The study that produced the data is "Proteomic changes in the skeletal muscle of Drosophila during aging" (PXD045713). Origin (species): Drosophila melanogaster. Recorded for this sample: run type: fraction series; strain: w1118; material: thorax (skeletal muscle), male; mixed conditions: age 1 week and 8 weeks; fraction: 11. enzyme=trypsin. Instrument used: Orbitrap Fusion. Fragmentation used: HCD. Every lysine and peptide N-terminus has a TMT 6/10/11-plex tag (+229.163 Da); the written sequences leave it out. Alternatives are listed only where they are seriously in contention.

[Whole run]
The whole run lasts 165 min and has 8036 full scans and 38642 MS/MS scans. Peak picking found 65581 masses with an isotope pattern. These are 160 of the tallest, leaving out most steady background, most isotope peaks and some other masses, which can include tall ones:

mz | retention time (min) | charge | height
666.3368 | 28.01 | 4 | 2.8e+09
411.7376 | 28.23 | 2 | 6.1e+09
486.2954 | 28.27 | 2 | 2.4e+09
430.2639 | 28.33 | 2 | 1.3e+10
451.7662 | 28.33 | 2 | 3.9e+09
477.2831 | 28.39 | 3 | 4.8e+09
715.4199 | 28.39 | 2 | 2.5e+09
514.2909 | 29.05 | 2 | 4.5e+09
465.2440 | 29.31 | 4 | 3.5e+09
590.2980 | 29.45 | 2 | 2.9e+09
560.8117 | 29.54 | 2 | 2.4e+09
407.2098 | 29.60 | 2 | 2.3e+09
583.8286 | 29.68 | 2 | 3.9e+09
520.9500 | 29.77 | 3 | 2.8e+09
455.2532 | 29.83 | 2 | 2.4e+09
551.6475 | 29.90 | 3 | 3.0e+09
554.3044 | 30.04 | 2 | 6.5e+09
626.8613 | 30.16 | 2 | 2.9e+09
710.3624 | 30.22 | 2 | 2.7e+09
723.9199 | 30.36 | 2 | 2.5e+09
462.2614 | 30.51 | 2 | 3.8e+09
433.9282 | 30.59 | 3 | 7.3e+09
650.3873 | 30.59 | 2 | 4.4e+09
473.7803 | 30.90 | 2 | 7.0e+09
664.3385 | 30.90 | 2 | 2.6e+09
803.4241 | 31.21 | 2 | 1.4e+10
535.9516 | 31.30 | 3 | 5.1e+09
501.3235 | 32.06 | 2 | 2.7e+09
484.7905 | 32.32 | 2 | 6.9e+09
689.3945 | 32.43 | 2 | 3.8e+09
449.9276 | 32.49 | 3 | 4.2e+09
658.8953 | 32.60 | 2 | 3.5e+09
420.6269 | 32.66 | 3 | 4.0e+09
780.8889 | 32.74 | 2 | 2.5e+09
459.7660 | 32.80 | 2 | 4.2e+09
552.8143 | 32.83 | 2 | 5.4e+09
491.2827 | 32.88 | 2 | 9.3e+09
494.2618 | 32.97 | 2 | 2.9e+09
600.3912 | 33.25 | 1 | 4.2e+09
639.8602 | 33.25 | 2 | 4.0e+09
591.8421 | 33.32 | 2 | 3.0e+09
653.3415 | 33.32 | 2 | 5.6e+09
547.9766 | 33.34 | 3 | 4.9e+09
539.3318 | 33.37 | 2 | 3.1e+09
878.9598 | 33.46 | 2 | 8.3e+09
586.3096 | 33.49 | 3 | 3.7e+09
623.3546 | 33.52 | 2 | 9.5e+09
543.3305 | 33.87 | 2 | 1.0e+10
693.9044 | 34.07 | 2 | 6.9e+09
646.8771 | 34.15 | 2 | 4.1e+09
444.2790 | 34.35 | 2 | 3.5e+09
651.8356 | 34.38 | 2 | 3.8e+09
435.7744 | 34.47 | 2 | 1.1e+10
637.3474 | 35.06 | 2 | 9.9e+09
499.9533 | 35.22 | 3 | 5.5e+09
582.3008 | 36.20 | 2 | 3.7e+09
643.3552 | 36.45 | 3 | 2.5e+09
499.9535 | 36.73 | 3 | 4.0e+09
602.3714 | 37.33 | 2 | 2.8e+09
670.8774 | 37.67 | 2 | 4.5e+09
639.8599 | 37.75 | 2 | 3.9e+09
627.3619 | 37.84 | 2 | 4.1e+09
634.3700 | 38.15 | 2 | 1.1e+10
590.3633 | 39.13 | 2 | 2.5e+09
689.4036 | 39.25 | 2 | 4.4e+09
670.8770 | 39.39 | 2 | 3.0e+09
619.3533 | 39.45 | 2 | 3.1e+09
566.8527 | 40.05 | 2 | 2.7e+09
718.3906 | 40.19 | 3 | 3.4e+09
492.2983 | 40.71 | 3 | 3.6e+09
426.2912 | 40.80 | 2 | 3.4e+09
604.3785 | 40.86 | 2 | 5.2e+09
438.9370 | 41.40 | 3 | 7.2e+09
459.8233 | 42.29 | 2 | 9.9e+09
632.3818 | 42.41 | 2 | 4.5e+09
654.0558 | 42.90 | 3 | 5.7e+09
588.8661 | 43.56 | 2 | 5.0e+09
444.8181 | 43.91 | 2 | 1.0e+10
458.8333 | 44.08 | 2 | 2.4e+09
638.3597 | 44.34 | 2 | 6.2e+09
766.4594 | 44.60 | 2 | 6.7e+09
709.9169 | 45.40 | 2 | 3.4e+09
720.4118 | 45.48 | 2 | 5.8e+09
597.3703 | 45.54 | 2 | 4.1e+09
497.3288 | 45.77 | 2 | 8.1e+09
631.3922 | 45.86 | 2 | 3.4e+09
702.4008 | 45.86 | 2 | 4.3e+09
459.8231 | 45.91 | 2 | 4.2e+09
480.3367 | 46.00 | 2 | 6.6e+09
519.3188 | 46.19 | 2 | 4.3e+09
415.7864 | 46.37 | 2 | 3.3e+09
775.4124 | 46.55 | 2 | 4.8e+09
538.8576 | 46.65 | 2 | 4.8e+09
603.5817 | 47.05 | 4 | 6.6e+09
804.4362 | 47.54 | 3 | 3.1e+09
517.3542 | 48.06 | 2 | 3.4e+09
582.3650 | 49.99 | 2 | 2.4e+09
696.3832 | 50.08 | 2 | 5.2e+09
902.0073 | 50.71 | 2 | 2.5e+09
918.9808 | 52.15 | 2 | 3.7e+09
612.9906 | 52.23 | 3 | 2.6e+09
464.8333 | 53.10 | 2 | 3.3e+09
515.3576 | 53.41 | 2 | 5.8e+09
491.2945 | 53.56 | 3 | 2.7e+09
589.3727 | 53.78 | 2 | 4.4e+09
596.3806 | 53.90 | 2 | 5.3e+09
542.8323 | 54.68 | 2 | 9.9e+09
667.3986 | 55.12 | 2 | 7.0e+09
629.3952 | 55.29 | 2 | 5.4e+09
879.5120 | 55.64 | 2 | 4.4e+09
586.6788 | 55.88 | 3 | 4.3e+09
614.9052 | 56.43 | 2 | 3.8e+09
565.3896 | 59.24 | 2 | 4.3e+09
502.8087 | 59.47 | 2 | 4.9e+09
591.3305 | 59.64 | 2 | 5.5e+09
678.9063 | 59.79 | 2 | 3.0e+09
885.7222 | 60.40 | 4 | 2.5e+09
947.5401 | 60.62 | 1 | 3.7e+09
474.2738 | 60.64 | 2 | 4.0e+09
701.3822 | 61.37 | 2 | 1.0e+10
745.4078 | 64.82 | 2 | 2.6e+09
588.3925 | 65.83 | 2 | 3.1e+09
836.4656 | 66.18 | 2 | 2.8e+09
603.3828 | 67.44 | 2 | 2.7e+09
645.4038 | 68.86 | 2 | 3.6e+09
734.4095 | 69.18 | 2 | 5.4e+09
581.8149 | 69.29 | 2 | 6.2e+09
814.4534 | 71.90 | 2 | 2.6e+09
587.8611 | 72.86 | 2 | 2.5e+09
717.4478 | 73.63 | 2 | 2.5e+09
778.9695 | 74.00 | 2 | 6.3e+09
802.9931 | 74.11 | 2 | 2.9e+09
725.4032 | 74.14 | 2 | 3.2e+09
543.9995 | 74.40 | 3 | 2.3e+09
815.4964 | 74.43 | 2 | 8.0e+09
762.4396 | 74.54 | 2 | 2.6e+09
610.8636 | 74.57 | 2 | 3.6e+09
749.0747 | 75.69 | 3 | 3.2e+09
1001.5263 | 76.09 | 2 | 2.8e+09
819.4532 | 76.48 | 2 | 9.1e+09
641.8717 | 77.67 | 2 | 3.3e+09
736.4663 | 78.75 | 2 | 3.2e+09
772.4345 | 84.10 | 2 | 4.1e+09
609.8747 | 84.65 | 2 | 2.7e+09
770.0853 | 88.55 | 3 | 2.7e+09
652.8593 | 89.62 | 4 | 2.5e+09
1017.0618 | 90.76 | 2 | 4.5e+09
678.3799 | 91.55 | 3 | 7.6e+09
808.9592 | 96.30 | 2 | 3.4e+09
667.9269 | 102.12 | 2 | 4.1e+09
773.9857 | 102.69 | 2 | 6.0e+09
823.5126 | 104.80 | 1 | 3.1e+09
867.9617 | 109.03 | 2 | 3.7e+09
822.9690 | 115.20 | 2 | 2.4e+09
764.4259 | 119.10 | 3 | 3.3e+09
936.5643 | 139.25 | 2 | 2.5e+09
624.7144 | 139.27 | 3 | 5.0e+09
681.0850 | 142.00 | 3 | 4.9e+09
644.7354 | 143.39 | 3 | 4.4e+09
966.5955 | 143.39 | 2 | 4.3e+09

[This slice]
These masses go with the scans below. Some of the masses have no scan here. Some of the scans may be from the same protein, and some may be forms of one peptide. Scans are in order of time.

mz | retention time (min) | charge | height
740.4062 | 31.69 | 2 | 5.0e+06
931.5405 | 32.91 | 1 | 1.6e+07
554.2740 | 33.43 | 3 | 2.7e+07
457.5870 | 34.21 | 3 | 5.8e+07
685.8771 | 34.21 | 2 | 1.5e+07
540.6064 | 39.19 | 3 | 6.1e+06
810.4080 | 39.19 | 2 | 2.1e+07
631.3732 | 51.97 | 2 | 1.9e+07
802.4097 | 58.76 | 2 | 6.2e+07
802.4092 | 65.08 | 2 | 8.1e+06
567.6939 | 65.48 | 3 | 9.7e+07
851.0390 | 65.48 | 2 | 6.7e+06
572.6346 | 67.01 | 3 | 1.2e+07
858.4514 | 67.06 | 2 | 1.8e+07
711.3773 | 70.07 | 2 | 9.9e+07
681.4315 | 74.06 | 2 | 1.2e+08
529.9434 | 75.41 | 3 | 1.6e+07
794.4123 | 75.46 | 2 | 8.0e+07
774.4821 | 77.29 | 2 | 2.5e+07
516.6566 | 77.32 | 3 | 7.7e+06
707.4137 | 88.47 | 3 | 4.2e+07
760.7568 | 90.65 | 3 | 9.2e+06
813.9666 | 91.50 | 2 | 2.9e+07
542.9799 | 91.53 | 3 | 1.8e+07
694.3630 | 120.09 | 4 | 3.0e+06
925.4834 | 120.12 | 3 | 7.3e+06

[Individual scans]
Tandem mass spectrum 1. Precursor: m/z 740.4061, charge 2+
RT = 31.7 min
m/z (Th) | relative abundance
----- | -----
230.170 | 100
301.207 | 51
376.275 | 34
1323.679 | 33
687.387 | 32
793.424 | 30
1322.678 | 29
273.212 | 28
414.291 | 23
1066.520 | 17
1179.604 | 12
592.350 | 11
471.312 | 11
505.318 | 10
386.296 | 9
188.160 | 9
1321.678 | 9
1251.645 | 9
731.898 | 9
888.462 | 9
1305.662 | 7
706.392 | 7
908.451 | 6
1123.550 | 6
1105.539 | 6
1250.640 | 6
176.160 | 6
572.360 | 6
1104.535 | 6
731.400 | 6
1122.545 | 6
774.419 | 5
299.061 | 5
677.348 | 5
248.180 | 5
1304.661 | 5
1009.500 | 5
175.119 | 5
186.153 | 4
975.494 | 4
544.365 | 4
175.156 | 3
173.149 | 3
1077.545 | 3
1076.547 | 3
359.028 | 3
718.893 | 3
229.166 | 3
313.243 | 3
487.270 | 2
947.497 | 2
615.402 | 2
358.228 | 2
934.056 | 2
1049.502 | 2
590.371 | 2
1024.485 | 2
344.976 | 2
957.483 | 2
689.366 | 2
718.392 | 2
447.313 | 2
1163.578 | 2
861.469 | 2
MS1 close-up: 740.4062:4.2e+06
Fragment ions: [(230.170, "tag ion"), (301.207, "b1"), (376.275, "y1"), (687.387, "b5"), (793.424, "y5"), (273.212, "a1"), (414.291, "b2"), (1066.520, "y8"), (1179.604, "y9"), (592.350, "y3"), (471.312, "b3"), (505.318, "y2"), (386.296, "a2"), (731.898, "prec-NH3++"), (888.462, "b7"), (706.392, "y4"), (908.451, "y6"), (1105.539, "b9 isotope"), (572.360, "b4"), (1104.535, "b9"), (731.400, "prec-H2O++"), (774.419, "b6"), (1009.500, "y7"), (975.494, "b8"), (544.365, "a4"), (1077.545, "a9 isotope"), (1076.547, "a9"), (947.497, "a8"), (1049.502, "y8-NH3"), (957.483, "b8-H2O"), (689.366, "y4-NH3")]
Shortlist:
#1 ALGTDSNSEK, probability 0.99
Source protein: small monomeric GTPase (Ric, Q7JMZ0)

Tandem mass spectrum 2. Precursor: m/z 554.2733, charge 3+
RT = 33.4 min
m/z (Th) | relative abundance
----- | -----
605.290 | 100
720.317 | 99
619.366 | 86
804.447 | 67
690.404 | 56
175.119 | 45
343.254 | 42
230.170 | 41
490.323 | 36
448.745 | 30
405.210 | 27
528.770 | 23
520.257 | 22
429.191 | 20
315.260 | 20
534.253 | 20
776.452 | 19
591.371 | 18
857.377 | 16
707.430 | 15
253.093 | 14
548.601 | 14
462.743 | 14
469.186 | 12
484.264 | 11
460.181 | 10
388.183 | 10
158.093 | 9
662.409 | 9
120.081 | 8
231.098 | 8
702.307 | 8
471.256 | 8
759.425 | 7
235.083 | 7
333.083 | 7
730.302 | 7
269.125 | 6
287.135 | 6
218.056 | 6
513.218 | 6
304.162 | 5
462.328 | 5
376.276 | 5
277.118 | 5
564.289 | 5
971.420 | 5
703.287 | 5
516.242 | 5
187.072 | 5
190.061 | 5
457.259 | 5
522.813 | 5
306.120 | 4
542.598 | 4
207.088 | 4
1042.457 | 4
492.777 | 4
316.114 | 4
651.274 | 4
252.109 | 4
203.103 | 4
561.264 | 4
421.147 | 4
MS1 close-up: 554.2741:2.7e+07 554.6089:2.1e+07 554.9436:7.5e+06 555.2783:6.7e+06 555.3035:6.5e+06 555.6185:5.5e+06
Fragment ions: [(605.290, "y5"), (720.317, "y6"), (619.366, "b3"), (804.447, "b5"), (690.404, "b4"), (175.119, "y1"), (343.254, "b1"), (230.170, "tag ion"), (490.323, "b2"), (405.210, "y3"), (528.770, "b7++"), (520.257, "b7-NH3++"), (429.191, "y7++"), (315.260, "a1"), (534.253, "y4"), (776.452, "a5"), (591.371, "a3"), (857.377, "y7"), (253.093, "int HD"), (548.601, "prec-NH3+++"), (462.743, "b6-NH3++"), (388.183, "y3-NH3"), (158.093, "y1-NH3"), (662.409, "a4"), (120.081, "imm F"), (231.098, "int ET"), (702.307, "y6-H2O"), (471.256, "b6++"), (287.135, "y2-NH3"), (513.218, "y9-NH3++"), (304.162, "y2"), (462.328, "a2"), (277.118, "int FE"), (564.289, "b8++"), (971.420, "y8"), (703.287, "y6-NH3"), (516.242, "y4-H2O"), (187.072, "int DA"), (1042.457, "y9"), (316.114, "int DAE"), (651.274, "y11-NH3++"), (252.109, "int NH"), (203.103, "int ET-CO")]
Shortlist:
#1 IFEANHDAETER, probability 0.99
Source protein: Hemolectin (Hml, Q9U5D0)

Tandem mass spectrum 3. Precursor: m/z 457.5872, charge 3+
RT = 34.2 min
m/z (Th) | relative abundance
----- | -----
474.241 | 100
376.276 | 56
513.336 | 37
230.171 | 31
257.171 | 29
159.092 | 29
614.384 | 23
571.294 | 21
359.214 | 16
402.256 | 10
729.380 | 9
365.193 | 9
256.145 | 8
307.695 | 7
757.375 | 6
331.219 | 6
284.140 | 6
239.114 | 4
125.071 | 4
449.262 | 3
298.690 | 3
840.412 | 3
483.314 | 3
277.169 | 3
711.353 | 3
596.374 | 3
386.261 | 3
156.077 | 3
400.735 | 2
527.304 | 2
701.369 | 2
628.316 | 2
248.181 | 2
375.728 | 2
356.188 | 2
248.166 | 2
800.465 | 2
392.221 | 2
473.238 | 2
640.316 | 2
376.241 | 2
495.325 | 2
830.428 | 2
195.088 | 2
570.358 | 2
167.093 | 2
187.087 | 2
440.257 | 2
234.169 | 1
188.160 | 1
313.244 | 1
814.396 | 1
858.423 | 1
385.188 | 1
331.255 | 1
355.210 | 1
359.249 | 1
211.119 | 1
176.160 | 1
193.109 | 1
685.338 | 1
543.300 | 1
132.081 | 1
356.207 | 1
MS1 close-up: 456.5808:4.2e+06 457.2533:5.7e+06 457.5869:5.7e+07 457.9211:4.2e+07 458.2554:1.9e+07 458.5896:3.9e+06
Fragment ions: [(474.241, "b2"), (376.276, "y1"), (513.336, "y2"), (230.171, "tag ion"), (257.171, "y2++"), (159.092, "imm W"), (614.384, "y3"), (571.294, "b3"), (359.214, "b1"), (729.380, "a4"), (256.145, "int PW-CO"), (307.695, "y3++"), (757.375, "b4"), (331.219, "a1"), (284.140, "int PW"), (239.114, "int TH"), (449.262, "y5++"), (298.690, "y3-H2O++"), (840.412, "b5-H2O"), (596.374, "y3-H2O"), (400.735, "y4++"), (800.465, "y4"), (392.221, "y4-NH3++"), (495.325, "y2-H2O"), (830.428, "a5"), (440.257, "y5-H2O++"), (858.423, "b5"), (385.188, "int PWT"), (359.249, "y1-NH3"), (211.119, "int TH-CO"), (543.300, "a3")]
Shortlist:
#1 EDPWTHK, probability 0.99
Source protein: Uncharacterized protein, isoform C (Dmel\CG9784, M9PHS8)

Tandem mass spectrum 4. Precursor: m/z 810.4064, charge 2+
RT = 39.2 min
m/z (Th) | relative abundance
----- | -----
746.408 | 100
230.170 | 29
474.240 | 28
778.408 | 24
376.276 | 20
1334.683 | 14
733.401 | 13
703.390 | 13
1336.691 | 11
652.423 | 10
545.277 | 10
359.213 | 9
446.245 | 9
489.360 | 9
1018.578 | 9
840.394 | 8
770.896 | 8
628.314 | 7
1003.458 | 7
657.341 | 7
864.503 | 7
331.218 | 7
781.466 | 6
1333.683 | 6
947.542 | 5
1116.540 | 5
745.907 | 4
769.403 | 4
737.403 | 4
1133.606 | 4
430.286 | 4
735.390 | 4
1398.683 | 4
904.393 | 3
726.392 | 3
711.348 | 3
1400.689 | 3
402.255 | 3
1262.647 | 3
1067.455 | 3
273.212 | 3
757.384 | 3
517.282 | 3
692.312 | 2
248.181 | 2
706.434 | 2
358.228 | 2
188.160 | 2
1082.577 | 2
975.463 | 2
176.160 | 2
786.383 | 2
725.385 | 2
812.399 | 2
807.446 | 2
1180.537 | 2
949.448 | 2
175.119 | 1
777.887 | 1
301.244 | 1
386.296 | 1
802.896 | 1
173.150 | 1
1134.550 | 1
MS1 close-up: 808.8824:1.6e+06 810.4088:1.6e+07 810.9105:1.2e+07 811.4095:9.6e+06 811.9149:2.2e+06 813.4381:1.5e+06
Fragment ions: [(230.170, "tag ion"), (474.240, "b2"), (778.408, "prec-CH4SO++"), (376.276, "y1"), (652.423, "y3"), (545.277, "b3"), (359.213, "b1"), (446.245, "a2"), (489.360, "y2"), (628.314, "b4-CH4SO"), (864.503, "y5-CH4SO"), (331.218, "a1"), (781.466, "y4"), (904.393, "b6-CH4SO"), (1067.455, "b7-CH4SO"), (517.282, "a3"), (692.312, "b4"), (1082.577, "y7-CH4SO"), (1180.537, "b8-CH4SO")]
Shortlist:
#1 EDAM(ox)M(ox)EYLK, probability 0.99
Source protein: Moesin/ezrin/radixin homolog 1 (Moe, P46150)

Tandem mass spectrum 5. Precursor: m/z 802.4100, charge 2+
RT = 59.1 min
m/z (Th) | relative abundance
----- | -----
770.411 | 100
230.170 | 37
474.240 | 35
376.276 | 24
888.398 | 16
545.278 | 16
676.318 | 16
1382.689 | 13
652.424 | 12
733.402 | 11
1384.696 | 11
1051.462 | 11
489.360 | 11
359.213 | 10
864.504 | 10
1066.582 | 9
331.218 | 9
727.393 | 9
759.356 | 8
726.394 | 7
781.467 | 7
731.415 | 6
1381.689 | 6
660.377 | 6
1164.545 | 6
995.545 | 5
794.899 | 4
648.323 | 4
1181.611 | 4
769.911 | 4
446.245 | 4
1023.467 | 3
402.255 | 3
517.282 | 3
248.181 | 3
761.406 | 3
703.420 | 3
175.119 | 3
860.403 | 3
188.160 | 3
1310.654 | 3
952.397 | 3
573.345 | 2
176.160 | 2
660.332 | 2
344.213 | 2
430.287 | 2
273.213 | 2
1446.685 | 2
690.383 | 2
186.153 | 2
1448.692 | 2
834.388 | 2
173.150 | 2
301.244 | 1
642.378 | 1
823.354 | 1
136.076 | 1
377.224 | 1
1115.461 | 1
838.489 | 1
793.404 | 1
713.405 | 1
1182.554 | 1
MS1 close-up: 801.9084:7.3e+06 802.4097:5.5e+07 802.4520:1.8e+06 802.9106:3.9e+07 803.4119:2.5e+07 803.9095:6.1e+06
Relative to scan 4, the neutral mass is about 15.99 Da lighter. The peaks in common include scan 4's b1, b2, b3, y1, y2, y3 and y4. Moved by the same mass: that scan's b4 to 676.318.
Fragment ions: [(770.411, "prec-CH4SO++"), (230.170, "tag ion"), (474.240, "b2"), (376.276, "y1"), (888.398, "b6-CH4SO"), (545.278, "b3"), (676.318, "b4"), (652.424, "y3"), (1051.462, "b7-CH4SO"), (489.360, "y2"), (359.213, "b1"), (864.504, "y5-CH4SO"), (1066.582, "y7-CH4SO"), (331.218, "a1"), (759.356, "b5-CH4SO"), (781.467, "y4"), (1164.545, "b8-CH4SO"), (995.545, "y6-CH4SO"), (648.323, "a4"), (1181.611, "y8-CH4SO"), (446.245, "a2"), (517.282, "a3"), (952.397, "b6"), (823.354, "b5"), (136.076, "imm Y"), (1115.461, "b7"), (793.404, "prec-H2O++")]
Shortlist:
#1 EDAMM(ox)EYLK, probability 0.98
Source protein: Moesin/ezrin/radixin homolog 1 (Moe, P46150)

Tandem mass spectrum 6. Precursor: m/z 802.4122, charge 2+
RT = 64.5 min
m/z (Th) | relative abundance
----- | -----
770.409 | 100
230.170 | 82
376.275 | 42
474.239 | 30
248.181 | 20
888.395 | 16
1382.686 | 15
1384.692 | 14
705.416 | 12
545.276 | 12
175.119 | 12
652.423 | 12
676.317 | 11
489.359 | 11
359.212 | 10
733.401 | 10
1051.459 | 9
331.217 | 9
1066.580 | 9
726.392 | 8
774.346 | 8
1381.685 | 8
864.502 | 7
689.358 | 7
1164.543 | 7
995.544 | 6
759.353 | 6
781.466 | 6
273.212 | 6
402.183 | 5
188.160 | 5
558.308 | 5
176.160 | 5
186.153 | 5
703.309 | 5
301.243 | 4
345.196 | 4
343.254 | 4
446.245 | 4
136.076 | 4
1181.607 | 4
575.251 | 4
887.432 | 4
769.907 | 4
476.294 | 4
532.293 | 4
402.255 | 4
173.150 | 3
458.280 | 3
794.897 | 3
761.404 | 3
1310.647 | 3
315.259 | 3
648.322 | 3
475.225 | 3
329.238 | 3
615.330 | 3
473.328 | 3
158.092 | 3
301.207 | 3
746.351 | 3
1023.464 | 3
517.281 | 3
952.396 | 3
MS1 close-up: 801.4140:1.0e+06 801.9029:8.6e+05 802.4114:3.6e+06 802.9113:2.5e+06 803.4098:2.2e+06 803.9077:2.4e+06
The same precursor as scan 5, but 5 min later. Recurring here: scan 5's b2, b3, b4, b6, y1, y2, y3 and y4.
Fragment ions: [(770.409, "prec-CH4SO++"), (230.170, "tag ion"), (376.275, "y1"), (474.239, "b2"), (888.395, "b6-CH4SO"), (545.276, "b3"), (652.423, "y3"), (676.317, "b4"), (489.359, "y2"), (359.212, "b1"), (1051.459, "b7-CH4SO"), (331.217, "a1"), (1066.580, "y7-CH4SO"), (864.502, "y5-CH4SO"), (1164.543, "b8-CH4SO"), (995.544, "y6-CH4SO"), (759.353, "b5-CH4SO"), (781.466, "y4"), (446.245, "a2"), (136.076, "imm Y"), (1181.607, "y8-CH4SO"), (648.322, "a4"), (517.281, "a3"), (952.396, "b6")]
Shortlist:
#1 EDAMM(ox)EYLK, probability 0.95
Source protein: Moesin/ezrin/radixin homolog 1 (Moe, P46150)

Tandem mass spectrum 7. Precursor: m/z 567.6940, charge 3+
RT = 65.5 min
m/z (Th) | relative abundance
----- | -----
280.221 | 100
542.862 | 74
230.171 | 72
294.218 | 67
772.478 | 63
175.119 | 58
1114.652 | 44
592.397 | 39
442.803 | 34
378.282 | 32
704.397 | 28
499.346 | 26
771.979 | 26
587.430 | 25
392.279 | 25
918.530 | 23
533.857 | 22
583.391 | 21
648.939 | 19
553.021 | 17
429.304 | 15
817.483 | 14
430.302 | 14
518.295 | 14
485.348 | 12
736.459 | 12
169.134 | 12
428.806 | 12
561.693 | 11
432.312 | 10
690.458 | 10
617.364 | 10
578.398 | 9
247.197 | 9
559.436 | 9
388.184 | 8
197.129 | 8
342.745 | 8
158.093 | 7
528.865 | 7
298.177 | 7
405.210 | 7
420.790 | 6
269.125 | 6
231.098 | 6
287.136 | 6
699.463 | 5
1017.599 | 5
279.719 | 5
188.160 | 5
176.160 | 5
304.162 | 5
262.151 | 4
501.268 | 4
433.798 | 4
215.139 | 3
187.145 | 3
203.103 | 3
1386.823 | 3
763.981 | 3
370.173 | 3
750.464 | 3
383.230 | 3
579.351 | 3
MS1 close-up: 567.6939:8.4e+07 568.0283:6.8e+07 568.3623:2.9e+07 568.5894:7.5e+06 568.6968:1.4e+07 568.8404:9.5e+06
Fragment ions: [(542.862, "b6++"), (230.171, "tag ion"), (294.218, "b1++"), (175.119, "y1"), (1114.652, "y10"), (592.397, "b7++"), (442.803, "b4++"), (704.397, "y6"), (499.346, "b5++"), (587.430, "b1"), (392.279, "b3++"), (918.530, "y8"), (533.857, "b6-H2O++"), (583.391, "b7-H2O++"), (648.939, "b8++"), (817.483, "y7"), (518.295, "y4"), (169.134, "int PV-CO"), (561.693, "prec-H2O+++"), (690.458, "b9-H2O++"), (617.364, "y5"), (559.436, "a1"), (388.184, "y3-NH3"), (197.129, "int PV"), (342.745, "b2++"), (158.093, "y1-NH3"), (298.177, "int PVT"), (405.210, "y3"), (231.098, "int TE"), (287.136, "y2-NH3"), (699.463, "b9++"), (1017.599, "y9"), (304.162, "y2"), (501.268, "y4-NH3"), (433.798, "b4-H2O++"), (215.139, "int TL"), (187.145, "int TL-CO"), (203.103, "int TE-CO"), (763.981, "b10++")]
Shortlist:
#1 KPVTLSVLTER, probability 0.99
Source protein: RE08455p (CG4752, Q8MS45)

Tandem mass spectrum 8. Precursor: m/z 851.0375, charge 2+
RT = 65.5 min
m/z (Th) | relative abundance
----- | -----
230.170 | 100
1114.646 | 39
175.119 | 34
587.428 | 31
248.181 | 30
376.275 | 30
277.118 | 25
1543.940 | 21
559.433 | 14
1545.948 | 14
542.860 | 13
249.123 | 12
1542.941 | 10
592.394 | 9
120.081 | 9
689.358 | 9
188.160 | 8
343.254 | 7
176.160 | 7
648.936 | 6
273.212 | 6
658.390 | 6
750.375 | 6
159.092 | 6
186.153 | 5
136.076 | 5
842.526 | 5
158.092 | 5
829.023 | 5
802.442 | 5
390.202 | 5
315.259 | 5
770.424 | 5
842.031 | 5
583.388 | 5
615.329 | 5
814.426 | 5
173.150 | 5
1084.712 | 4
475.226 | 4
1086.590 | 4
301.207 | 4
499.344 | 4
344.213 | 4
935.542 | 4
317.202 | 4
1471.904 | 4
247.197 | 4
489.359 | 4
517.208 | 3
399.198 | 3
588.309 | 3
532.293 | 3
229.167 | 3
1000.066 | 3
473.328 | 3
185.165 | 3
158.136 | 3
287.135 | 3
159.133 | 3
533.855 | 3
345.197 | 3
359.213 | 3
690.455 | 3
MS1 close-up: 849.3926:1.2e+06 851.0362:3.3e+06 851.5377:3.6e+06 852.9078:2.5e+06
Same neutral mass as scan 7, in a different charge state and at about the same time. The peaks in common include that scan's b1, b5++, b6++, b7++, b8++, y1 and y10.
Fragment ions: [(230.170, "tag ion"), (1114.646, "y10"), (175.119, "y1"), (587.428, "b1"), (559.433, "a1"), (542.860, "b6++"), (592.394, "b7++"), (648.936, "b8++"), (842.526, "prec-NH3++"), (158.092, "y1-NH3"), (842.031, "prec-H2O++"), (583.388, "b7-H2O++"), (1084.712, "b6"), (499.344, "b5++"), (287.135, "y2-NH3"), (533.855, "b6-H2O++"), (690.455, "b9-H2O++")]
Shortlist:
#1 KPVTLSVLTER, probability 0.99
Source protein: RE08455p (CG4752, Q8MS45)

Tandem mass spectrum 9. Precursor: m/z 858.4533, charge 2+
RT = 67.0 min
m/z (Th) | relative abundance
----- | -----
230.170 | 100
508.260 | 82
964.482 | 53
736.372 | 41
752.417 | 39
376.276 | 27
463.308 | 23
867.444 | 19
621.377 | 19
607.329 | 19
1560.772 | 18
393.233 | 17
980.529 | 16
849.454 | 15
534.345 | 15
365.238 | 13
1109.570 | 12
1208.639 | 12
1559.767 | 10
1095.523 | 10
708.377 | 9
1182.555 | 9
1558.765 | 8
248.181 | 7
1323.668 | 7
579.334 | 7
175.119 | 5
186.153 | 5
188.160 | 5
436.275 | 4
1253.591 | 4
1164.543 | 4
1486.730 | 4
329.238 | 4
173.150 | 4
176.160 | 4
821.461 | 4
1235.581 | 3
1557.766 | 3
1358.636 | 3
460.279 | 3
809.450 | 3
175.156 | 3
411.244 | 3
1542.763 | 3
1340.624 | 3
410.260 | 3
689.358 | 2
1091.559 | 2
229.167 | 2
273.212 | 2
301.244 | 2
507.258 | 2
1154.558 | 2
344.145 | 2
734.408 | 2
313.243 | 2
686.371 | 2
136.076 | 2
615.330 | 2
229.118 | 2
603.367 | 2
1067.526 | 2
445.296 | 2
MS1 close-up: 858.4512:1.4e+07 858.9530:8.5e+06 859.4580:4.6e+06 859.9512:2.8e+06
Fragment ions: [(230.170, "tag ion"), (508.260, "b2"), (964.482, "b6"), (736.372, "b4"), (752.417, "y5"), (376.276, "y1"), (463.308, "y2"), (867.444, "y6"), (621.377, "y4"), (607.329, "b3"), (393.233, "b1"), (980.529, "y7"), (849.454, "b5"), (534.345, "y3"), (365.238, "a1"), (1109.570, "y8"), (1208.639, "y9"), (1095.523, "b7"), (708.377, "a4"), (1182.555, "b8"), (1323.668, "y10"), (579.334, "a3"), (1253.591, "b9"), (1164.543, "b8-H2O"), (821.461, "a5"), (1235.581, "b9-H2O"), (1340.624, "b10"), (1091.559, "y8-H2O"), (1154.558, "a8"), (344.145, "int DVE"), (734.408, "y5-H2O"), (136.076, "imm Y"), (229.118, "int VE"), (603.367, "y4-H2O"), (1067.526, "a7"), (445.296, "y2-H2O")]
Shortlist:
#1 YDVELDMSASK, probability 0.99
Source protein: Hemolectin (Hml, Q9U5D0)

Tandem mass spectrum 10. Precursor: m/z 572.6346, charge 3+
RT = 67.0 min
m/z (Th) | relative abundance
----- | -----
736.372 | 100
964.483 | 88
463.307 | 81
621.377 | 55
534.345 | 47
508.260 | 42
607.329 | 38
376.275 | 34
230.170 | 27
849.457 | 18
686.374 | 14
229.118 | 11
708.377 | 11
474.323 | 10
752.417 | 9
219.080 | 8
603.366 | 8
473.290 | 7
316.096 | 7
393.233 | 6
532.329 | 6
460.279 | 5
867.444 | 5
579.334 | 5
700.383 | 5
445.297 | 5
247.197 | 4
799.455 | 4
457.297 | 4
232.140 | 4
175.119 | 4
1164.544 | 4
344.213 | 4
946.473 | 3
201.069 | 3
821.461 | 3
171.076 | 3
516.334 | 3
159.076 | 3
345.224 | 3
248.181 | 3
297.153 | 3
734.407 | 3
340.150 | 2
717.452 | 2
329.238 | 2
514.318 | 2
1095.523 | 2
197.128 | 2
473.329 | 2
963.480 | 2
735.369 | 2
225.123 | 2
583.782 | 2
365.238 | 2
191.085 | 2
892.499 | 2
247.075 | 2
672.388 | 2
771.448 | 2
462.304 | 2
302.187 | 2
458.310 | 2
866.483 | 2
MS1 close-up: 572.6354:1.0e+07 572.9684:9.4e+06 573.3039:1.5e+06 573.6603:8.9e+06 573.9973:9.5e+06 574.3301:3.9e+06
The same neutral mass as scan 9, in a different charge state and at about the same time. Shared peaks include scan 9's b6, b7, y1, y2, y3, y4, y5 and y6.
Fragment ions: [(736.372, "b4"), (964.483, "b6"), (463.307, "y2"), (621.377, "y4"), (534.345, "y3"), (508.260, "b2"), (607.329, "b3"), (376.275, "y1"), (230.170, "tag ion"), (849.457, "b5"), (229.118, "int VE"), (708.377, "a4"), (752.417, "y5"), (219.080, "int MS"), (603.366, "y4-H2O"), (393.233, "b1"), (867.444, "y6"), (579.334, "a3"), (445.297, "y2-H2O"), (1164.544, "b8-H2O"), (946.473, "b6-H2O"), (201.069, "int MS-H2O"), (821.461, "a5"), (516.334, "y3-H2O"), (159.076, "int SA"), (734.407, "y5-H2O"), (1095.523, "b7"), (365.238, "a1"), (191.085, "int MS-CO"), (247.075, "int DM"), (302.187, "y4-H2O++")]
Shortlist:
#1 YDVELDMSASK, probability 0.99
Source protein: Hemolectin (Hml, Q9U5D0)

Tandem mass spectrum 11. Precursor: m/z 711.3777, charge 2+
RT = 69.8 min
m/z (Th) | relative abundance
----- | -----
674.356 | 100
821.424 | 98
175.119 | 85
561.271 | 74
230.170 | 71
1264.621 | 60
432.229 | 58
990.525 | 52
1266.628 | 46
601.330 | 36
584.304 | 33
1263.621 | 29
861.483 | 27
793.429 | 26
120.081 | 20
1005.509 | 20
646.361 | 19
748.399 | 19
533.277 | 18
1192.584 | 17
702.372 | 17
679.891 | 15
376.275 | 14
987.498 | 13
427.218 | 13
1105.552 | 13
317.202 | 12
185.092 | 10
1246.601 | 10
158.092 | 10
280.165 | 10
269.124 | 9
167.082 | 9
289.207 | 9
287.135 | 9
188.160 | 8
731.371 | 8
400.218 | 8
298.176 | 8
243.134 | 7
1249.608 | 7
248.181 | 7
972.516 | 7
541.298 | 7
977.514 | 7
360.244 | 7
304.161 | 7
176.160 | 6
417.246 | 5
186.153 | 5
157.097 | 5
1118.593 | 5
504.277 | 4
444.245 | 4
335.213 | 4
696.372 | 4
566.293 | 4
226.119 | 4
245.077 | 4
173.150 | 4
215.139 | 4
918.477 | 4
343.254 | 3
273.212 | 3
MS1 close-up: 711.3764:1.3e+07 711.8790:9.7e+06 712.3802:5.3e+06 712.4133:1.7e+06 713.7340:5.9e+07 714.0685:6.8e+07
Fragment ions: [(674.356, "b4"), (821.424, "b5"), (175.119, "y1"), (561.271, "b3"), (230.170, "tag ion"), (432.229, "b2"), (990.525, "y8"), (601.330, "y5"), (584.304, "y5-NH3"), (861.483, "y7"), (793.429, "a5"), (120.081, "imm F"), (1005.509, "b7"), (646.361, "a4"), (748.399, "y6"), (533.277, "a3"), (702.372, "prec-H2O++"), (987.498, "b7-H2O"), (427.218, "int PSLE"), (1105.552, "y9"), (317.202, "b1"), (185.092, "int PS"), (158.092, "y1-NH3"), (280.165, "int PSL-H2O"), (167.082, "int PS-H2O"), (289.207, "a1"), (287.135, "y2-NH3"), (731.371, "y6-NH3"), (400.218, "y3-NH3"), (298.176, "int PSL"), (243.134, "int EL"), (972.516, "y8-H2O"), (977.514, "a7"), (304.161, "y2"), (417.246, "y3"), (157.097, "int PS-CO"), (1118.593, "b8"), (504.277, "y4"), (245.077, "int DE"), (215.139, "int EL-CO"), (918.477, "b6")]
Shortlist:
#1 SDELFPSLER, probability 0.99
Source protein: GH10876p (DNaseII, Q7JYM9)

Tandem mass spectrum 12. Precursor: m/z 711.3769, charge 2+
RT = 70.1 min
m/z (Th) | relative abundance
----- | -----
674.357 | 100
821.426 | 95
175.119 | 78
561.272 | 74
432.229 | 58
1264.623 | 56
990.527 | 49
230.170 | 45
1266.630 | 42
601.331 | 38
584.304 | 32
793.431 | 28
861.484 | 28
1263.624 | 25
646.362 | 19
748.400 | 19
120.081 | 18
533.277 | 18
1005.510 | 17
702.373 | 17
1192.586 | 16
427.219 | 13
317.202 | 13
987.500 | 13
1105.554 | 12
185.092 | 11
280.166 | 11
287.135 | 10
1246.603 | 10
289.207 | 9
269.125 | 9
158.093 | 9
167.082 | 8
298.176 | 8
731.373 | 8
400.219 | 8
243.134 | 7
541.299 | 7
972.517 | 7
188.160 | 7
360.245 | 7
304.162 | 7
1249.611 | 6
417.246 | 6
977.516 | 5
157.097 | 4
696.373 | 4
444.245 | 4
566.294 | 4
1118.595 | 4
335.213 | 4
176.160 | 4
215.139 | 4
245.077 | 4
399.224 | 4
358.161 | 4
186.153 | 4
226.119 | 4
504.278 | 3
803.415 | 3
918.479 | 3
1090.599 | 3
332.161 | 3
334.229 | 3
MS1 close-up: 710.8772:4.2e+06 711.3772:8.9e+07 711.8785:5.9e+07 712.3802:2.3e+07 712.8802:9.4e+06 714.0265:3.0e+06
The same precursor as scan 11 and at about the same time. Recurring here: that scan's y2, y3, y4, y5, y6, y7, y8 and y9.
Fragment ions: [(674.357, "b4"), (821.426, "b5"), (175.119, "y1"), (561.272, "b3"), (432.229, "b2"), (990.527, "y8"), (230.170, "tag ion"), (601.331, "y5"), (584.304, "y5-NH3"), (793.431, "a5"), (861.484, "y7"), (646.362, "a4"), (748.400, "y6"), (120.081, "imm F"), (533.277, "a3"), (1005.510, "b7"), (702.373, "prec-H2O++"), (427.219, "int PSLE"), (317.202, "b1"), (987.500, "b7-H2O"), (1105.554, "y9"), (185.092, "int PS"), (280.166, "int PSL-H2O"), (287.135, "y2-NH3"), (289.207, "a1"), (158.093, "y1-NH3"), (167.082, "int PS-H2O"), (298.176, "int PSL"), (731.373, "y6-NH3"), (400.219, "y3-NH3"), (243.134, "int EL"), (972.517, "y8-H2O"), (304.162, "y2"), (417.246, "y3"), (977.516, "a7"), (157.097, "int PS-CO"), (1118.595, "b8"), (215.139, "int EL-CO"), (245.077, "int DE"), (358.161, "int DEL"), (504.278, "y4"), (803.415, "b5-H2O"), (918.479, "b6"), (1090.599, "a8"), (332.161, "int FPS")]
Shortlist:
#1 SDELFPSLER, probability 0.99
Source protein: GH10876p (DNaseII, Q7JYM9)

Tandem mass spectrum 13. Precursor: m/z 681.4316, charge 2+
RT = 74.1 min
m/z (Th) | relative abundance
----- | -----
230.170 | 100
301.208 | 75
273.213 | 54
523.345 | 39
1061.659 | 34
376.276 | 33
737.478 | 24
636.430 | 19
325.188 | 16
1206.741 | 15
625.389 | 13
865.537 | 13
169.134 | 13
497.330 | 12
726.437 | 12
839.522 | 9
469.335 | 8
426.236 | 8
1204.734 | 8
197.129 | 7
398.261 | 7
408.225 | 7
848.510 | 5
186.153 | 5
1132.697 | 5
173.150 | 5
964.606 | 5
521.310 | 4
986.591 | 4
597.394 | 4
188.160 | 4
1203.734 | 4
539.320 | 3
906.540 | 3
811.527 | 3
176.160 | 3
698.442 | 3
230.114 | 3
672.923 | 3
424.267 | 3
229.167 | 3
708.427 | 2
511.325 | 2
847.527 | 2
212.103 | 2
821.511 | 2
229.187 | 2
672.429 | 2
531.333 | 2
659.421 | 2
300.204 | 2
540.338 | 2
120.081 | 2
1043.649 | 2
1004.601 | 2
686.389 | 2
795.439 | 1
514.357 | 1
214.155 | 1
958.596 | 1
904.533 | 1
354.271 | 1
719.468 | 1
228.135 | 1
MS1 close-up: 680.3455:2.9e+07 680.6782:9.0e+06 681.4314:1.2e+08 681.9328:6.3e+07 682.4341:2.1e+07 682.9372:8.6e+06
Fragment ions: [(230.170, "tag ion"), (301.208, "b1"), (273.213, "a1"), (523.345, "y2"), (1061.659, "y7"), (376.276, "y1"), (737.478, "y4"), (636.430, "y3"), (325.188, "int PVQ"), (625.389, "b4"), (865.537, "y5"), (169.134, "int PV-CO"), (497.330, "b3"), (726.437, "b5"), (839.522, "b6"), (469.335, "a3"), (426.236, "int PVQT"), (197.129, "int PV"), (398.261, "b2"), (848.510, "y5-NH3"), (964.606, "y6"), (986.591, "b7"), (597.394, "a4"), (539.320, "int PVQTL"), (811.527, "a6"), (698.442, "a5"), (230.114, "int QT"), (672.923, "prec-NH3++"), (424.267, "y5-H2O++"), (708.427, "b5-H2O"), (847.527, "y5-H2O"), (212.103, "int QT-H2O"), (821.511, "b6-H2O"), (672.429, "prec-H2O++"), (531.333, "y7++"), (120.081, "imm F"), (1043.649, "y7-H2O"), (686.389, "int PVQTLF"), (958.596, "a7"), (719.468, "y4-H2O"), (228.135, "int VQ")]
Shortlist:
#1 APVQTLFK, probability 0.99
Source protein: Hemolectin (Hml, Q9U5D0)

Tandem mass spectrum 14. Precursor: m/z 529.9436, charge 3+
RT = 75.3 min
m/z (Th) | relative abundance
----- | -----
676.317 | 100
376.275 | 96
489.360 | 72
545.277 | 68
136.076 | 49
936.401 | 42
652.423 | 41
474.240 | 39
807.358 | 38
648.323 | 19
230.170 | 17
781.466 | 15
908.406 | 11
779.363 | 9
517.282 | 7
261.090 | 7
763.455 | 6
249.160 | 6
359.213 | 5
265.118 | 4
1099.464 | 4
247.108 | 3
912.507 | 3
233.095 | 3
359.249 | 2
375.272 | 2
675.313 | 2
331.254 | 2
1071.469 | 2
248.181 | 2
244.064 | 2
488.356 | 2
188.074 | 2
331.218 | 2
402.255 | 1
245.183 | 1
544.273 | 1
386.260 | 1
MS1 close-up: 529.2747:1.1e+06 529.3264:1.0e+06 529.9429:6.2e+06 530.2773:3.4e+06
Compared with scan 5, the neutral mass is about 16.00 Da lighter. Recurring here: that scan's b1, b2, b3, b4, y1, y2, y3 and y4. Moved by the same mass: that scan's b5 to 807.358, b6 to 936.401, b7 to 1099.464.
Fragment ions: [(676.317, "b4"), (376.275, "y1"), (489.360, "y2"), (545.277, "b3"), (136.076, "imm Y"), (936.401, "b6"), (652.423, "y3"), (474.240, "b2"), (807.358, "b5"), (648.323, "a4"), (230.170, "tag ion"), (781.466, "y4"), (908.406, "a6"), (779.363, "a5"), (517.282, "a3"), (261.090, "int ME"), (763.455, "y4-H2O"), (359.213, "b1"), (1099.464, "b7"), (912.507, "y5"), (233.095, "int ME-CO"), (359.249, "y1-NH3"), (1071.469, "a7"), (331.218, "a1"), (245.183, "y2++")]
Shortlist:
#1 EDAMMEYLK, probability 0.99
Source protein: Moesin/ezrin/radixin homolog 1 (Moe, P46150)

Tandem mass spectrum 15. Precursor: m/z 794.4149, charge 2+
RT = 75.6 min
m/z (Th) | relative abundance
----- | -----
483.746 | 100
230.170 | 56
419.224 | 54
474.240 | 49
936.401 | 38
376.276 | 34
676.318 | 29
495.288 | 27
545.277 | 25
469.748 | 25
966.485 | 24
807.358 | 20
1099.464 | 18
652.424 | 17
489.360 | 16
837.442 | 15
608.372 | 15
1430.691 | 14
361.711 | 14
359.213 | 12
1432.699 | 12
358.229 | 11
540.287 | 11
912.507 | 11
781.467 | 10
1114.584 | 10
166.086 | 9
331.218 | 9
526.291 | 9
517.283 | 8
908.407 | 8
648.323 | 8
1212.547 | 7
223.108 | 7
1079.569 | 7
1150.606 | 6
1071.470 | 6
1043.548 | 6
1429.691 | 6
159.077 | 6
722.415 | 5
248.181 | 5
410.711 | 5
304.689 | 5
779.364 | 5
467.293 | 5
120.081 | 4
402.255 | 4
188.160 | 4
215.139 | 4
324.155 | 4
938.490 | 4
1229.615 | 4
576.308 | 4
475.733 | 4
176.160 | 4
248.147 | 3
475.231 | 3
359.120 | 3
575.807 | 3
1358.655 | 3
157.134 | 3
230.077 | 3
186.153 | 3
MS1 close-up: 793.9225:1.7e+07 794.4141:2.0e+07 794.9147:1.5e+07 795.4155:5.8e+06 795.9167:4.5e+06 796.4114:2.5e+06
The same neutral mass as scan 14, in a different charge state and at about the same time. The peaks in common include that scan's b5, b6, b7, y1, y2, y3, y4 and y5.
Fragment ions: [(230.170, "tag ion"), (474.240, "b2"), (936.401, "b6"), (376.276, "y1"), (676.318, "b4"), (545.277, "b3"), (807.358, "b5"), (1099.464, "b7"), (652.424, "y3"), (489.360, "y2"), (359.213, "b1"), (912.507, "y5"), (781.467, "y4"), (1114.584, "y7"), (331.218, "a1"), (517.283, "a3"), (908.407, "a6"), (648.323, "a4"), (1212.547, "b8"), (1071.470, "a7"), (1043.548, "y6"), (779.364, "a5"), (1229.615, "y8")]
Shortlist:
#1 EDAMMEYLK, probability 0.99
Source protein: Moesin/ezrin/radixin homolog 1 (Moe, P46150)

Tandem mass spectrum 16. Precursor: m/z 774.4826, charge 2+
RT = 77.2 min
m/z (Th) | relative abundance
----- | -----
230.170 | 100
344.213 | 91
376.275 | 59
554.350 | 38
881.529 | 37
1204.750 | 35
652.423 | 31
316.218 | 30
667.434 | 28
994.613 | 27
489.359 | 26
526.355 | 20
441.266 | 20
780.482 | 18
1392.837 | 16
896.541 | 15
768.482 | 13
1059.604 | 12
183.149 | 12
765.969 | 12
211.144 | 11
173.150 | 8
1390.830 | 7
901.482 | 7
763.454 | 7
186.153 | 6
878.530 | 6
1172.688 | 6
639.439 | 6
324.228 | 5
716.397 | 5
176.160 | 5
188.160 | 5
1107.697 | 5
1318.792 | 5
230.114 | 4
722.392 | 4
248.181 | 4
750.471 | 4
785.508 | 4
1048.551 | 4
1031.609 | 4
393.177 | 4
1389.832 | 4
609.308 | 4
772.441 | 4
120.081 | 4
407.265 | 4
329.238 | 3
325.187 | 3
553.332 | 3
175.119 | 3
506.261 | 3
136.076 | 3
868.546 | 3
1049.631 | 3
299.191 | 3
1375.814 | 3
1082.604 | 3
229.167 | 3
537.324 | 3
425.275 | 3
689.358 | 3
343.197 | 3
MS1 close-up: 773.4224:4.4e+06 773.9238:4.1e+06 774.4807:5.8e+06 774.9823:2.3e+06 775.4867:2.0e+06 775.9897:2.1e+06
Fragment ions: [(230.170, "tag ion"), (344.213, "b1"), (376.275, "y1"), (554.350, "b3"), (881.529, "y5"), (1204.750, "y8"), (652.423, "y3"), (316.218, "a1"), (667.434, "b4"), (994.613, "y6"), (489.359, "y2"), (526.355, "a3"), (441.266, "b2"), (780.482, "y4"), (896.541, "b6"), (768.482, "b5"), (1059.604, "b7"), (183.149, "int PI-CO"), (765.969, "prec-NH3++"), (211.144, "int PI"), (763.454, "y4-NH3"), (878.530, "b6-H2O"), (1172.688, "b8"), (639.439, "a4"), (324.228, "int PIL"), (716.397, "int PILTQY"), (1107.697, "y7"), (230.114, "int TQ"), (750.471, "b5-H2O"), (1031.609, "a7"), (393.177, "int TQY"), (325.187, "int LTQ-H2O"), (553.332, "int PILTQ"), (506.261, "int LTQY"), (136.076, "imm Y"), (868.546, "a6"), (537.324, "b3-NH3"), (425.275, "int PILT"), (343.197, "int LTQ")]
Shortlist:
#1 NPILTQYIK, probability 0.99
Source protein: Hemolectin (Hml, Q9U5D0)

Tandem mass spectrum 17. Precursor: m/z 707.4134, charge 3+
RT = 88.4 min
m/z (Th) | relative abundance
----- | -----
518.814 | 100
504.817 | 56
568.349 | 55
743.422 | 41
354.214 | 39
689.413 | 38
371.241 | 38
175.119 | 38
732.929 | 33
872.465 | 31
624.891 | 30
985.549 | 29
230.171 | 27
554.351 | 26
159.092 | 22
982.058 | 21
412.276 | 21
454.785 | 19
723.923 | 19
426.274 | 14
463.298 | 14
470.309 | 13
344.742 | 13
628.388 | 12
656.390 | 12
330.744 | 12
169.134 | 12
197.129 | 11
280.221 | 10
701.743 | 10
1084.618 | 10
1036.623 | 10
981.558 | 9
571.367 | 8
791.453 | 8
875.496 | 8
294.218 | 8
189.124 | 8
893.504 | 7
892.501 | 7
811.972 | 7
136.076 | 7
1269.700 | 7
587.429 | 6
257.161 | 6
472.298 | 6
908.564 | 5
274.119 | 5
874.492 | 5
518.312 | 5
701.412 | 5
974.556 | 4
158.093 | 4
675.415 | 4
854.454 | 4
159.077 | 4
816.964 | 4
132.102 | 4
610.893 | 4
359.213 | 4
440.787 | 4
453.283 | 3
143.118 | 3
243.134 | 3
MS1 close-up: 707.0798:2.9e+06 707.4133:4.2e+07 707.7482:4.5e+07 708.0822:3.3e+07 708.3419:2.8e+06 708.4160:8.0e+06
Fragment ions: [(518.814, "b5++"), (568.349, "b6++"), (743.422, "y6"), (354.214, "y3-NH3"), (689.413, "b8++"), (371.241, "y3"), (175.119, "y1"), (732.929, "b9++"), (872.465, "y7"), (624.891, "b7++"), (985.549, "y8"), (230.171, "tag ion"), (159.092, "imm W"), (454.785, "b4++"), (723.923, "b9-H2O++"), (426.274, "b3++"), (470.309, "y4"), (344.742, "b2++"), (656.390, "y5"), (169.134, "int VP-CO"), (197.129, "int VP"), (701.743, "prec-NH3+++"), (1084.618, "y9"), (1036.623, "b5"), (875.496, "b11++"), (294.218, "b1++"), (136.076, "imm Y"), (1269.700, "y11"), (587.429, "b1"), (257.161, "y2-NH3"), (908.564, "b4"), (274.119, "int SW"), (701.412, "prec-H2O+++"), (158.093, "y1-NH3"), (854.454, "y7-H2O"), (816.964, "b10-H2O++"), (453.283, "y4-NH3"), (243.134, "int LE")]
Shortlist:
#1 KTYGQVLESWVPVR, probability 0.99
Source protein: NADH dehydrogenase [ubiquinone] 1 subunit C2 (ND-B14.5B, Q9VQM2)

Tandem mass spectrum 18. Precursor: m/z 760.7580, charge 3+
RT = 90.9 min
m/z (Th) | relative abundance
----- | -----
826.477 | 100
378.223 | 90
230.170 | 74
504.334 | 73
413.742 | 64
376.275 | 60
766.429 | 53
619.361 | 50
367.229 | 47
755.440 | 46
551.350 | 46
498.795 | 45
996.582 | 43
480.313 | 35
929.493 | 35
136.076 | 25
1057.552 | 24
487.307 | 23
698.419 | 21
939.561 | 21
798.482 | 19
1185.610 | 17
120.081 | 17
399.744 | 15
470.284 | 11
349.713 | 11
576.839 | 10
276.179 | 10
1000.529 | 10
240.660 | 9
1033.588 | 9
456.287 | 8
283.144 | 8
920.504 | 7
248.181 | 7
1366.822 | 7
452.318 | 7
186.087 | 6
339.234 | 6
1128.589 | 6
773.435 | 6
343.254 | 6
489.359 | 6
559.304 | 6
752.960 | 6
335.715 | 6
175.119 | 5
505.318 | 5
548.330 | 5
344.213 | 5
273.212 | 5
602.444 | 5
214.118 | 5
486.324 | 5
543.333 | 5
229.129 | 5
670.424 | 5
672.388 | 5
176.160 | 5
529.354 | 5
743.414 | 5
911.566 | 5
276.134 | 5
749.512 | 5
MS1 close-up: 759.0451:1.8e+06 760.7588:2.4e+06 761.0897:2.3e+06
Fragment ions: [(826.477, "b6"), (378.223, "b5++"), (230.170, "tag ion"), (504.334, "y2"), (413.742, "b6++"), (376.275, "y1"), (766.429, "y4"), (619.361, "y3"), (367.229, "b1"), (755.440, "b5"), (551.350, "b3"), (498.795, "b8++"), (996.582, "b8"), (480.313, "b2"), (929.493, "y5"), (136.076, "imm Y"), (1057.552, "y7"), (487.307, "y2-NH3"), (698.419, "b4"), (939.561, "b7"), (798.482, "a6"), (1185.610, "y9"), (120.081, "imm F"), (470.284, "b7++"), (349.713, "b4++"), (576.839, "b10++"), (276.179, "b3++"), (1000.529, "y6"), (240.660, "b2++"), (452.318, "a2"), (186.087, "int GAG"), (339.234, "a1"), (1128.589, "y8"), (548.330, "b9++"), (214.118, "int GVG"), (486.324, "y2-H2O"), (670.424, "a4"), (911.566, "a7"), (276.134, "int AFG")]
Shortlist:
#1 HIAFGAIGVGAGAYFDQK, probability 0.99
Source protein: NADH dehydrogenase [ubiquinone] 1 subunit C2 (ND-B14.5B, Q9VQM2)
Likely co-fragmented peptide: NQSLTFLIK (2+), giving y2 489.359, b3 559.304, y3 602.444, b4 672.388, y4 749.512, b5 773.435, b6 920.504, b7 1033.588

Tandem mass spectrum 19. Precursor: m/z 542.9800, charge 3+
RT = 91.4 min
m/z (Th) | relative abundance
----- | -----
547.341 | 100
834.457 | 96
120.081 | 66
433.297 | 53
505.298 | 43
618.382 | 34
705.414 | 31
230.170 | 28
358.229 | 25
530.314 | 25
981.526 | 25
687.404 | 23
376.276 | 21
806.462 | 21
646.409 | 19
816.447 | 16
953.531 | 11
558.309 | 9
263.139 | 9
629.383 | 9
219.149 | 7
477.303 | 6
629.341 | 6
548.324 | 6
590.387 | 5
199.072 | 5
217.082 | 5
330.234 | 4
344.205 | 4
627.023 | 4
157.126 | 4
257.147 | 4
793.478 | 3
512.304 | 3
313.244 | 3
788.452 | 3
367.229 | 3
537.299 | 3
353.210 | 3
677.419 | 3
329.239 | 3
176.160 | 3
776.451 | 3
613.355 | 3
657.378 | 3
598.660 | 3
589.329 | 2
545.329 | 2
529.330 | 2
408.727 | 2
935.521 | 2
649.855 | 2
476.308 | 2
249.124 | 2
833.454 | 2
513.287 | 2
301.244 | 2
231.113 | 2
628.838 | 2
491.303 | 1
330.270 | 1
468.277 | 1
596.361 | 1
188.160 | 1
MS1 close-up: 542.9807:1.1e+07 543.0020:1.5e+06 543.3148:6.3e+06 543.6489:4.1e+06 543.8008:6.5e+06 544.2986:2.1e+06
Fragment ions: [(547.341, "y3"), (834.457, "b5"), (120.081, "imm F"), (433.297, "y2"), (505.298, "b2"), (618.382, "b3"), (705.414, "b4"), (230.170, "tag ion"), (358.229, "b1"), (530.314, "y3-NH3"), (981.526, "b6"), (687.404, "b4-H2O"), (376.276, "y1"), (806.462, "a5"), (646.409, "y4"), (816.447, "b5-H2O"), (953.531, "a6"), (629.383, "y4-NH3"), (477.303, "a2"), (590.387, "a3"), (199.072, "int SE-H2O"), (217.082, "int SE"), (330.234, "a1"), (793.478, "y5"), (677.419, "a4"), (776.451, "y5-NH3"), (529.330, "y3-H2O")]
Shortlist:
#1 QFLSEFVNGK, probability 0.99
Source protein: Cytidine deaminase (Dmel\CG8360, Q9VLR3)

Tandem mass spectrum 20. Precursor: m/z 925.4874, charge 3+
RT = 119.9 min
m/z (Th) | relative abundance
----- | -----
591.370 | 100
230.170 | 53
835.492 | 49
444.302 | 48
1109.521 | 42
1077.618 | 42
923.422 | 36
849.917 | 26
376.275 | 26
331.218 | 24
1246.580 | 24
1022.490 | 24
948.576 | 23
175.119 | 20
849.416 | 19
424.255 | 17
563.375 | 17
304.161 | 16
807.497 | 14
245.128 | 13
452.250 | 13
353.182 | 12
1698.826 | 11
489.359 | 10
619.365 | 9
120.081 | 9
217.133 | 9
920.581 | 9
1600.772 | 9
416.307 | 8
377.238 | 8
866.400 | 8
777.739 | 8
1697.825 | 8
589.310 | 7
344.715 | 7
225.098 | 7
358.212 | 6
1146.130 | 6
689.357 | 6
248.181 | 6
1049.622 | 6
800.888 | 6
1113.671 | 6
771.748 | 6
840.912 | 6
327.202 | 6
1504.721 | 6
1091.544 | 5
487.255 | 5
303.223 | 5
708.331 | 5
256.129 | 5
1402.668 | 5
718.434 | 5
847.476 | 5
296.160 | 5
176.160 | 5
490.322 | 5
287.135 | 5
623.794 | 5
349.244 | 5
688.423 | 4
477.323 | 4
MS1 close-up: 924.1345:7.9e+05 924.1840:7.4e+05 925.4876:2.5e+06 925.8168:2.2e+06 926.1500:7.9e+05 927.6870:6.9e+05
Fragment ions: [(591.370, "b3"), (230.170, "tag ion"), (835.492, "b5"), (444.302, "b2"), (1109.521, "y11"), (1077.618, "b7"), (923.422, "y9"), (849.917, "y17++ isotope"), (331.218, "b1"), (1246.580, "y12"), (1022.490, "y10"), (948.576, "b6"), (175.119, "y1"), (849.416, "y17++"), (563.375, "a3"), (304.161, "y2"), (807.497, "a5"), (245.128, "int FP"), (452.250, "int PPTGV"), (353.182, "int PPTG"), (1698.826, "y17 isotope"), (120.081, "imm F"), (217.133, "int FP-CO"), (920.581, "a6"), (1600.772, "y16"), (416.307, "a2"), (866.400, "y8"), (1697.825, "y17"), (589.310, "int PPTGVH"), (225.098, "int HS"), (358.212, "int LFP"), (1049.622, "a7"), (800.888, "y16++"), (487.255, "int PFLE"), (303.223, "a1"), (708.331, "y6"), (256.129, "int PTG"), (1402.668, "y14"), (296.160, "int PPT"), (287.135, "y2-NH3"), (623.794, "y12++"), (688.423, "b4")]
Shortlist:
#1 TLFPFLEPPTGVHSVGGTFGAEER, probability 0.99
Source protein: LP21420p (CG14767-RB, F2FB78)

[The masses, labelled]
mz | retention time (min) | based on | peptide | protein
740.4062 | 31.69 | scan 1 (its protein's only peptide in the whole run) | ALGTDSNSEK | Ric (rests on one peptide)
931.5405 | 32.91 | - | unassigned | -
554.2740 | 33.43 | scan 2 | IFEANHDAETER | Hml
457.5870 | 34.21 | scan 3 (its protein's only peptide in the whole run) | EDPWTHK | Uncharacterized protein, isoform C (M9PHS8) (rests on one peptide)
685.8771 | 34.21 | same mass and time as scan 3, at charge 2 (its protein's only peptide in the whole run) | EDPWTHK | Uncharacterized protein, isoform C (M9PHS8) (rests on one peptide)
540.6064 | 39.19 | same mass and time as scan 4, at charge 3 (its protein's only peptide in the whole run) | EDAM(ox)M(ox)EYLK | Moe (rests on one peptide)
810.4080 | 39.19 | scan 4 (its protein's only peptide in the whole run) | EDAM(ox)M(ox)EYLK | Moe (rests on one peptide)
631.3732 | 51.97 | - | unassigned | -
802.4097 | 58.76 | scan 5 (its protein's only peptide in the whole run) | EDAMM(ox)EYLK | Moe (rests on one peptide)
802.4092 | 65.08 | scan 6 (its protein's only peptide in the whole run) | EDAMM(ox)EYLK | Moe (rests on one peptide)
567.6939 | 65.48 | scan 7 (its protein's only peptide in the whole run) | KPVTLSVLTER | RE08455p (Q8MS45) (rests on one peptide)
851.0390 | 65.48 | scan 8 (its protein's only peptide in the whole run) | KPVTLSVLTER | RE08455p (Q8MS45) (rests on one peptide)
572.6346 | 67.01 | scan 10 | YDVELDMSASK | Hml
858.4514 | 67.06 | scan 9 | YDVELDMSASK | Hml
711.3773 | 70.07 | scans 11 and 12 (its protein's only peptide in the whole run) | SDELFPSLER | DNaseII (rests on one peptide)
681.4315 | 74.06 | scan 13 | APVQTLFK | Hml
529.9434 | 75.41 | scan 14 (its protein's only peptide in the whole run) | EDAMMEYLK | Moe (rests on one peptide)
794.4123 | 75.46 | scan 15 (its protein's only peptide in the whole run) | EDAMMEYLK | Moe (rests on one peptide)
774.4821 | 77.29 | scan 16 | NPILTQYIK | Hml
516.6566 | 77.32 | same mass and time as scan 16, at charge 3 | NPILTQYIK | Hml
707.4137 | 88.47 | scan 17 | KTYGQVLESWVPVR | ND-B14.5B
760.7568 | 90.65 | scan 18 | HIAFGAIGVGAGAYFDQK | ND-B14.5B
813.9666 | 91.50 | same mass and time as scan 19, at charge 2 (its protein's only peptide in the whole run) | QFLSEFVNGK | Cytidine deaminase (Q9VLR3) (rests on one peptide)
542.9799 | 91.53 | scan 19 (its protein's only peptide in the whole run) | QFLSEFVNGK | Cytidine deaminase (Q9VLR3) (rests on one peptide)
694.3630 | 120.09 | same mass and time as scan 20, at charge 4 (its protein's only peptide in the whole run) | TLFPFLEPPTGVHSVGGTFGAEER | LP21420p (F2FB78) (rests on one peptide)
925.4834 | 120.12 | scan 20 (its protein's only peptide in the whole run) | TLFPFLEPPTGVHSVGGTFGAEER | LP21420p (F2FB78) (rests on one peptide)

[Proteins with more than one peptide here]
- Scans 2, 9, 10, 13 and 16: 4 peptides of Hemolectin (Hml, Q9U5D0). These scans cover residues 2190-2197, 2360-2371, 2377-2385 and 2674-2684 of its 3843 residues.
- Scans 17 and 18: 2 peptides of NADH dehydrogenase [ubiquinone] 1 subunit C2 (ND-B14.5B, Q9VQM2). These scans cover residues 57-74 and 103-116 of its 116 residues.